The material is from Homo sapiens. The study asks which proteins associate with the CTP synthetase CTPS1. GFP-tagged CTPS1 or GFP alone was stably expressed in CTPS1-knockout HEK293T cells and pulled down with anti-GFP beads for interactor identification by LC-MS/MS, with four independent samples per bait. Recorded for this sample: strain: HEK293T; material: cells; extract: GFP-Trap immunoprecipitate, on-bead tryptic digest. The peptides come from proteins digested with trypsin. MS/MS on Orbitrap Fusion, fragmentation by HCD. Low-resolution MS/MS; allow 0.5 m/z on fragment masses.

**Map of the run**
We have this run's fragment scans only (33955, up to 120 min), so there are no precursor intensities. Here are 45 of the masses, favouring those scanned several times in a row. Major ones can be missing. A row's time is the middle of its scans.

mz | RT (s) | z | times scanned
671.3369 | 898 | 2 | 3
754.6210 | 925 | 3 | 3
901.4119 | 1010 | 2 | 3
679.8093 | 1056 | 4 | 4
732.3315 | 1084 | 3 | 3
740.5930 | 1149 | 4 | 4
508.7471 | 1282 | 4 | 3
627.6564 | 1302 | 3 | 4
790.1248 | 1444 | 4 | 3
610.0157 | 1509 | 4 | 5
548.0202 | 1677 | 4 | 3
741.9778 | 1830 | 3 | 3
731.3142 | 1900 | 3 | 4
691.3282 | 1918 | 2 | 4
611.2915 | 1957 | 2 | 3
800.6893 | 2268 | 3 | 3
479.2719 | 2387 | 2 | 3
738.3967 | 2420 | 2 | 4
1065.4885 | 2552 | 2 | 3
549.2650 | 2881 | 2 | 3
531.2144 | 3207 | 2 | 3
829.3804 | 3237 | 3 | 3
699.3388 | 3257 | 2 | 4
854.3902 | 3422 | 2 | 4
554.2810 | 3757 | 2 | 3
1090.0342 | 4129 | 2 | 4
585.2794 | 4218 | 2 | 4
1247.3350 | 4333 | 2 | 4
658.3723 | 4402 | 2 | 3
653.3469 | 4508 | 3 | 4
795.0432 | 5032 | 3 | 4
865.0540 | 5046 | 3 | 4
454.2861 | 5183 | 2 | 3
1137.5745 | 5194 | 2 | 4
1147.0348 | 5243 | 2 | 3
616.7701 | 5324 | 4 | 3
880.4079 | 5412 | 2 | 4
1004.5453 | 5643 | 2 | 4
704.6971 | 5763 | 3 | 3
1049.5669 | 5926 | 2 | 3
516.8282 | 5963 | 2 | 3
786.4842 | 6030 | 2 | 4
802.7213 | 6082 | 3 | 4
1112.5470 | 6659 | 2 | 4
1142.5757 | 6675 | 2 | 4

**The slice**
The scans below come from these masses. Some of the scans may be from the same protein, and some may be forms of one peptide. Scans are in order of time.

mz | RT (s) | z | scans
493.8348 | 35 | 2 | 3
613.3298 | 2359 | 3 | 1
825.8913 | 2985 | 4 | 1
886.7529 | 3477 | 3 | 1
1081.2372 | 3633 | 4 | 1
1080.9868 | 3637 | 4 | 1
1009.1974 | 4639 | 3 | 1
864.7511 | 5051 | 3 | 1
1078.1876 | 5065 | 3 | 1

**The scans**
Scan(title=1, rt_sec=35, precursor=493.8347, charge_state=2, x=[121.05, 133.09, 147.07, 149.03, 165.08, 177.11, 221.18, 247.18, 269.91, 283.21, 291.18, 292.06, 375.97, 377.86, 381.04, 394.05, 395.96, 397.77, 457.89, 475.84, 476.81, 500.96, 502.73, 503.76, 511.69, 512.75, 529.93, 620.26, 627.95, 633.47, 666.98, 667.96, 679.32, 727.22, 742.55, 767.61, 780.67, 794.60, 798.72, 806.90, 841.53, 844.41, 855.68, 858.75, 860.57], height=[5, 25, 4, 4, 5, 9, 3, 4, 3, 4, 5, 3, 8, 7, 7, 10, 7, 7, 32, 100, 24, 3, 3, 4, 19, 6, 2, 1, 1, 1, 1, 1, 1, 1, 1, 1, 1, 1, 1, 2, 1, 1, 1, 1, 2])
Fragment ions: none made
Top hit: unidentified

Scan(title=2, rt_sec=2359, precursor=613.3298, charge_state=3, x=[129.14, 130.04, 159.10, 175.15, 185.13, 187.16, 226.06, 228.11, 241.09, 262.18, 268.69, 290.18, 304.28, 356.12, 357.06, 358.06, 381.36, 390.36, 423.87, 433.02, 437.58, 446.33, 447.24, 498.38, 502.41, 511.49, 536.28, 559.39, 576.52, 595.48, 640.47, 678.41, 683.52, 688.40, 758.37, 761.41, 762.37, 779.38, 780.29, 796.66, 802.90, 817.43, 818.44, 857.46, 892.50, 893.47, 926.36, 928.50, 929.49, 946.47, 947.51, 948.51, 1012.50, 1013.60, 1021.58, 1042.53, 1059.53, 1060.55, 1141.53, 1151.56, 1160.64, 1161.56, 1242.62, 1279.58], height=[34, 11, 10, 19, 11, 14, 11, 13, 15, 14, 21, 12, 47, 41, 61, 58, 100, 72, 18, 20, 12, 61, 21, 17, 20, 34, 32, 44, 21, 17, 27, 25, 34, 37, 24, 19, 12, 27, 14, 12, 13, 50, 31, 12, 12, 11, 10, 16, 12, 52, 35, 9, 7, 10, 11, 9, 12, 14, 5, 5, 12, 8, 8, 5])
Fragment ions:
b7(2+): 390.36
y4: 446.33
y8: 946.47
y7: 817.43
b5(2+): 304.28
y5: 559.39
y6: 688.40
y8 isotope: 947.51
b9(2+): 511.49
b4: 536.28
y7 isotope: 818.44
b11(2+): 640.47
b7: 779.38
b6: 678.41
b4(2+): 268.69
y4 isotope: 447.24
b9-H2O(2+): 502.41
y1: 175.15
b7-H2O: 761.41
y8-H2O: 928.50
y2: 262.18
b7 isotope: 780.29
y9: 1059.53
y8-H2O isotope: 929.49
b8: 892.50
y10: 1160.64
b9: 1021.58
y9-NH3: 1042.53
y10 isotope: 1161.56
b11: 1279.58
Top hit: LREHAATLEEELALSR
Confidence in the match: 99%
Protein: Protein O-linked-mannose beta-1,4-N-acetylglucosaminyltransferase 2 (POMGNT2, Q8NAT1)

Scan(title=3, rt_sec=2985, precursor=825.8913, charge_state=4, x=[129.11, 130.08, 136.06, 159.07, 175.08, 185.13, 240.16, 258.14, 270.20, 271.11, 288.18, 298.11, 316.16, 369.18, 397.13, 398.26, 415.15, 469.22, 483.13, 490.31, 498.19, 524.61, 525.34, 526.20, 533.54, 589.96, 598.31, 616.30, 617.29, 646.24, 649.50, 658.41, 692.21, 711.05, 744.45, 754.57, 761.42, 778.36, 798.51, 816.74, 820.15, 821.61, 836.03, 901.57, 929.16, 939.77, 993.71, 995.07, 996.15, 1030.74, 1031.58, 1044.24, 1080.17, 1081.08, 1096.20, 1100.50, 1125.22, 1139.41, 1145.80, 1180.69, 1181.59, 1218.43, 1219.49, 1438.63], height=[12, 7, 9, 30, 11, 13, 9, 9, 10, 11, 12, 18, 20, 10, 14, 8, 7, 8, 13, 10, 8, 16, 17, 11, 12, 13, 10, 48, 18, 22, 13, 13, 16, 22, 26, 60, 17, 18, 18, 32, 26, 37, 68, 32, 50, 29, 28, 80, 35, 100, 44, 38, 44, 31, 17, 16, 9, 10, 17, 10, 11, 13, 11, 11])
Fragment ions:
y14(2+): 836.03
y13(2+): 754.57
y15(2+): 929.16
y5: 616.30
y17(2+): 1044.24
precursor-H2O(4+): 821.61
imm W: 159.07
y16(2+): 993.71
y6: 744.45
y12(2+): 711.05
y5 isotope: 617.29
b18-H2O(2+): 1096.20
y18(2+): 1100.50
b11(2+): 658.41
y1: 175.08
y5-H2O: 598.31
b3-NH3: 369.18
b2-NH3: 240.16
imm Y: 136.06
b4-NH3: 498.19
Top hit: QQEEKQQTTLTEWYSAQENSFKPESQR
Confidence in the match: 90%
Protein: 3'-5' RNA helicase YTHDC2 (YTHDC2, Q9H6S0)

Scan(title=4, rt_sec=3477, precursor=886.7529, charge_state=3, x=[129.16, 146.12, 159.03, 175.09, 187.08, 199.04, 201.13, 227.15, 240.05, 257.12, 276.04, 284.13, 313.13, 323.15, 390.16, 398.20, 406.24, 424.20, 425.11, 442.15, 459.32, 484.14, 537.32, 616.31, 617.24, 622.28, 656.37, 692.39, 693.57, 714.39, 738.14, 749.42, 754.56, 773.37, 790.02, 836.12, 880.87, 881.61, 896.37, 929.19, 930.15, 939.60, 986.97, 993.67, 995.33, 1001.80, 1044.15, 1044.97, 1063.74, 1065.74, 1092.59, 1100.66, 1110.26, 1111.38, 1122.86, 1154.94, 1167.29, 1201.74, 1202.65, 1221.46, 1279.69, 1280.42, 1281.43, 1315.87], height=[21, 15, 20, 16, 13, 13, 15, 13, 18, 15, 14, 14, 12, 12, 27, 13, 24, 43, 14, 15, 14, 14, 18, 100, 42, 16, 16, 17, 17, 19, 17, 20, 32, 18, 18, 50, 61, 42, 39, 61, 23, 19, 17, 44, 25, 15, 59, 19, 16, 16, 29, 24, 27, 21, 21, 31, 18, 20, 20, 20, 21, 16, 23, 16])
Against scan 3, the neutral mass is about 642.30 Da lighter. The peaks in common include scan 3's y1, y5, y13(2+), y14(2+), y15(2+), y16(2+), y17(2+) and y18(2+).
Fragment ions:
y5: 616.31
precursor-H2O(3+): 880.87
y15(2+): 929.19
y17(2+): 1044.15
y14(2+): 836.12
y16(2+): 993.67
y5 isotope: 617.24
y13(2+): 754.56
y9: 1092.59
y3: 390.16
y18(2+): 1100.66
imm W: 159.03
y10 or b10-NH3: 1221.46
y20(2+): 1201.74
b2-NH3: 240.05
b6-NH3: 656.37
y1: 175.09
b2: 257.12
b4-NH3: 442.15
b4: 459.32
Top hit: QQTTLTEWYSAQENSFKPESQR
Confidence in the match: 99%
Protein: 3'-5' RNA helicase YTHDC2 (YTHDC2, Q9H6S0)

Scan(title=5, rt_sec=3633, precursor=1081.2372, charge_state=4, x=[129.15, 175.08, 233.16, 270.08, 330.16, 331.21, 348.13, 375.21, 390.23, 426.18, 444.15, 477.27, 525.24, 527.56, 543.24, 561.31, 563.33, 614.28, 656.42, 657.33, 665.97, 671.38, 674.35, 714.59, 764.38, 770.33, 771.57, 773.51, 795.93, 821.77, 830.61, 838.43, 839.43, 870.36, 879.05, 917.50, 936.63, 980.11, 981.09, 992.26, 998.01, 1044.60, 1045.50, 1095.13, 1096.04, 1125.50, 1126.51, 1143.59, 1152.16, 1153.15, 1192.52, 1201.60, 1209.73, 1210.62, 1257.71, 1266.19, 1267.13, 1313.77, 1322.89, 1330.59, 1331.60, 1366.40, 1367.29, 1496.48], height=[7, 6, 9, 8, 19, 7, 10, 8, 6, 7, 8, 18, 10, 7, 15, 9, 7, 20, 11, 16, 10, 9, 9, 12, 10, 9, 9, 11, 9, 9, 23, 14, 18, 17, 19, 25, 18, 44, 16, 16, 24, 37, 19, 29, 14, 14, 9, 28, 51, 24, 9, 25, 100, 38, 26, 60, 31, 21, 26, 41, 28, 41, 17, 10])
Fragment ions:
y22(2+): 1209.73
y23(2+): 1266.19
y21(2+): 1152.16
y18(2+): 980.11
y25(2+): 1366.40
b13: 1330.59
y19(2+): 1044.60
y20(2+): 1095.13
b13 isotope: 1331.60
y24(2+): 1322.89
b9: 917.50
y27(3+): 998.01
y24-H2O(2+) or b13-NH3: 1313.77
y5: 614.28
y16(2+): 879.05
y4: 477.27
b16(2+): 839.43
y17(2+): 936.63
b6-H2O: 543.24
y7: 838.43
y10: 1125.50
b14(2+): 714.59
b7-H2O: 656.42
b13(2+): 665.97
y27(2+): 1496.48
y14(2+): 764.38
b6: 561.31
b15(2+): 795.93
y12(2+): 671.38
y10 isotope: 1126.51
b7: 674.35
b5-H2O: 444.15
b3-H2O: 270.08
b4: 375.21
y10(2+): 563.33
y9(2+): 527.56
y3: 390.23
Top hit: SSISSVLKDPDSNPYSLLDNTESDQTADTDASESHHSTNR isolated at M+1
Confidence in the match: 85%
Alternatives: something else, 15%
Protein: RNA-binding protein FXR1 (FXR1, P51114)

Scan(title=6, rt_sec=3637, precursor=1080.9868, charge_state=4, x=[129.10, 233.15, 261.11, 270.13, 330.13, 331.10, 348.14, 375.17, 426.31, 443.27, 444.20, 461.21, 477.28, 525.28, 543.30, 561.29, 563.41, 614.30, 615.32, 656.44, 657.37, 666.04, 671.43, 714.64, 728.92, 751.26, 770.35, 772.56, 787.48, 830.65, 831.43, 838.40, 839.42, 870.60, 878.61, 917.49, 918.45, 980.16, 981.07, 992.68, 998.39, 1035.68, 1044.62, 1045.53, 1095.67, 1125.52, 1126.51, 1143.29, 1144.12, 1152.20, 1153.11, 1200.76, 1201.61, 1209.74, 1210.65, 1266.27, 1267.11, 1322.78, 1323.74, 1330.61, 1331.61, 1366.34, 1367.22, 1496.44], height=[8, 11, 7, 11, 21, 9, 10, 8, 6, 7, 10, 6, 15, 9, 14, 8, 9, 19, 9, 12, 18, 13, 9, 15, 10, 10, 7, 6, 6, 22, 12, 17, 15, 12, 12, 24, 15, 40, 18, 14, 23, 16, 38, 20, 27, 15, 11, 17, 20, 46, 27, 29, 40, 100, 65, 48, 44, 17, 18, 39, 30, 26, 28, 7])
Fragment ions:
y22(2+): 1209.74
y23(2+): 1266.27
y21(2+): 1152.20
y18(2+): 980.16
b13: 1330.61
y19(2+): 1044.62
b13 isotope: 1331.61
y25(2+): 1366.34
b9: 917.49
y5: 614.30
y24(2+): 1322.78
y7: 838.40
b14(2+): 714.64
y4: 477.28
y10: 1125.52
b9 isotope: 918.45
b6-H2O: 543.30
b13(2+): 666.04
b7-H2O: 656.44
y10 isotope: 1126.51
b3-H2O: 270.13
b5-H2O: 444.20
y6: 751.26
y13(2+): 728.92
y10(2+): 563.41
y12(2+): 671.43
y5 isotope: 615.32
b6: 561.29
b4: 375.17
y27(2+): 1496.44
Top hit: SSISSVLKDPDSNPYSLLDNTESDQTADTDASESHHSTNR
Confidence in the match: 99%
Protein: RNA-binding protein FXR1 (FXR1, P51114)

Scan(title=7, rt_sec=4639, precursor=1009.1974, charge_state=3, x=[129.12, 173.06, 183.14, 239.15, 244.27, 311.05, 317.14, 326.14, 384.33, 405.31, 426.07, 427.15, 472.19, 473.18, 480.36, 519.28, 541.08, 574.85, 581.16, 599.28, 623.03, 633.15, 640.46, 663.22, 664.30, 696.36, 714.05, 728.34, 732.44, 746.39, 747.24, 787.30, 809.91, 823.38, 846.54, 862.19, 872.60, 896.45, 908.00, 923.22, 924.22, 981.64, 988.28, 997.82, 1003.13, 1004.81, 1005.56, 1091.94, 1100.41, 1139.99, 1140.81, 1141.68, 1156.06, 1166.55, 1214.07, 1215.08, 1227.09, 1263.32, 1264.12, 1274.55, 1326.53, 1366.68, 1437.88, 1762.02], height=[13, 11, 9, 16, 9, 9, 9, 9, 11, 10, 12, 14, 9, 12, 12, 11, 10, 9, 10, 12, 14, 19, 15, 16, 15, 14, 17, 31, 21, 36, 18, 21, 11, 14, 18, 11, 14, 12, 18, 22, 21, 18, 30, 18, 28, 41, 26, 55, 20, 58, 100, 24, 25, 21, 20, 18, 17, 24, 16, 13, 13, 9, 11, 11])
Fragment ions:
y21(2+): 1140.81
y20(2+): 1091.94
b7: 746.39
b7-H2O or y20(3+): 728.34
precursor-H2O(3+): 1003.13
y7: 787.30
y10: 1166.55
y22(2+): 1214.07
b12(2+): 633.15
b7 isotope: 747.24
b2: 239.15
y11(2+): 640.46
y19(3+): 696.36
b4: 427.15
b6: 599.28
y13: 1437.88
b10(2+): 519.28
y22(3+): 809.91
b6-H2O: 581.16
y12: 1366.68
b3: 326.14
Top hit: THSTATM(ox)PPPIN(deam)PILASLQHNSILTPTR
Confidence in the match: 50%
Alternatives: something else, 50%
Protein: Ubiquitin-associated protein 1 (UBAP1, Q9NZ09), if the peptide is right

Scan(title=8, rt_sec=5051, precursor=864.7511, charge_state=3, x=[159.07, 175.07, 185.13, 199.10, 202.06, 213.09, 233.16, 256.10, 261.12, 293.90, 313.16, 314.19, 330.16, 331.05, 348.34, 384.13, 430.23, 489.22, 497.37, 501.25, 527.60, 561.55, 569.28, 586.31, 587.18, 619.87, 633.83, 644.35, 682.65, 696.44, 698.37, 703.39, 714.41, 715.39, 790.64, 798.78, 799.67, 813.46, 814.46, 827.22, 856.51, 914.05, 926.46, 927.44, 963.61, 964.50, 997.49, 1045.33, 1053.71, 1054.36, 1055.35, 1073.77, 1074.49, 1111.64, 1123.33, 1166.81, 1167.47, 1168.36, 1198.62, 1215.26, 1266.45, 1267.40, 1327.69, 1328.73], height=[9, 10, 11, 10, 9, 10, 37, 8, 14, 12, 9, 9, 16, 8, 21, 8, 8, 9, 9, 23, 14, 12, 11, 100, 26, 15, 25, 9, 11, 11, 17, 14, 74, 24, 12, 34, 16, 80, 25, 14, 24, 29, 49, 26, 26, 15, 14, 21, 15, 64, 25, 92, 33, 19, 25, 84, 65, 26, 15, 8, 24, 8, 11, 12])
Fragment ions:
y19(2+): 1073.77
y21(2+): 1166.81
a2: 233.16
y14(2+): 798.78
y16(2+): 914.05
y17(2+): 963.61
y20(2+): 1123.33
y15(2+): 856.51
y5: 501.25
b3: 348.34
y18(2+): 1045.33
b3-H2O: 330.16
b2: 261.12
y7: 703.39
y10(2+): 561.55
y1: 175.07
y4: 430.23
b7(2+): 384.13
Top hit: FISVGYVDDTQFVRFDSDAASPR
Confidence in the match: 99%
Protein: HLA class I histocompatibility antigen, C alpha chain (HLA-C, P10321) (or a close relative)

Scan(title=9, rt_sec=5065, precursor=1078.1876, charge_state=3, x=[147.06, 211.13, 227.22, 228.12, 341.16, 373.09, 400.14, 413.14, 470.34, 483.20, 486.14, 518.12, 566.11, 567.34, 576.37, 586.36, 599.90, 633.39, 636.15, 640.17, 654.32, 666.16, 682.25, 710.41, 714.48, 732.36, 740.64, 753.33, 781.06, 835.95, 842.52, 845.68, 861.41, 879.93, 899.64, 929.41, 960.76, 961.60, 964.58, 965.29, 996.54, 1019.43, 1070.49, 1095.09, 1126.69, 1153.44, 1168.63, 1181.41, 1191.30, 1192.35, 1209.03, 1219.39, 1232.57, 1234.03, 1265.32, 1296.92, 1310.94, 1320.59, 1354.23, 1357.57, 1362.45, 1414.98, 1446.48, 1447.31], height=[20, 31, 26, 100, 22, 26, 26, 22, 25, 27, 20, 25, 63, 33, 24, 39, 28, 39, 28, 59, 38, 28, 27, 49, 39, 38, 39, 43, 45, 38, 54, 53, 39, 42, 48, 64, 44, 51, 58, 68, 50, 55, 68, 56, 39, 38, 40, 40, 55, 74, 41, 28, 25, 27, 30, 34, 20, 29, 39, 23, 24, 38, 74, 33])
Fragment ions:
b2: 228.12
y27(2+): 1446.48
y27(3+): 964.58
y22(2+): 1191.30
y9 or y18(2+): 960.76
y11: 1168.63
y8: 861.41
y21(2+): 1126.69
y6: 633.39
y7: 732.36
y12: 1296.92
y5: 576.37
y25(2+): 1362.45
b3: 341.16
Top hit: LNIPADQVELSMGM(ox)SADFQHAVEVGSTNVR isolated at M+1
Confidence in the match: 45%
Alternatives: LNIPADQVELSM(ox)GMSADFQHAVEVGSTNVR isolated at M+1, 40%
Protein: Pyridoxal phosphate homeostasis protein (PLPBP, O94903)

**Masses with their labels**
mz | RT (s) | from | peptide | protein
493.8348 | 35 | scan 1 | unknown | -
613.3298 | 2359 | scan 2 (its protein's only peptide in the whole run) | LREHAATLEEELALSR | POMGNT2 (rests on one peptide)
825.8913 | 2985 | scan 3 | QQEEKQQTTLTEWYSAQENSFKPESQR | YTHDC2
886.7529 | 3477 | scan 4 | QQTTLTEWYSAQENSFKPESQR | YTHDC2
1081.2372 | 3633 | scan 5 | SSISSVLKDPDSNPYSLLDNTESDQTADTDASESHHSTNR isolated at M+1 | FXR1
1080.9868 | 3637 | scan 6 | SSISSVLKDPDSNPYSLLDNTESDQTADTDASESHHSTNR | FXR1
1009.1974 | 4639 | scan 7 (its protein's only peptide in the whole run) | THSTATM(ox)PPPIN(deam)PILASLQHNSILTPTR (uncertain) | UBAP1, if the peptide is right (rests on one peptide)
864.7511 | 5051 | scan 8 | FISVGYVDDTQFVRFDSDAASPR | HLA-C (or a close relative)
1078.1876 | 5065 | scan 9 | LNIPADQVELSMGM(ox)SADFQHAVEVGSTNVR isolated at M+1 (site uncertain) | PLPBP

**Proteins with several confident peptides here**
- Scans 3 and 4: 2 peptides of 3'-5' RNA helicase YTHDC2 (YTHDC2, Q9H6S0). These scans cover residues 402-428 of its 1430 residues.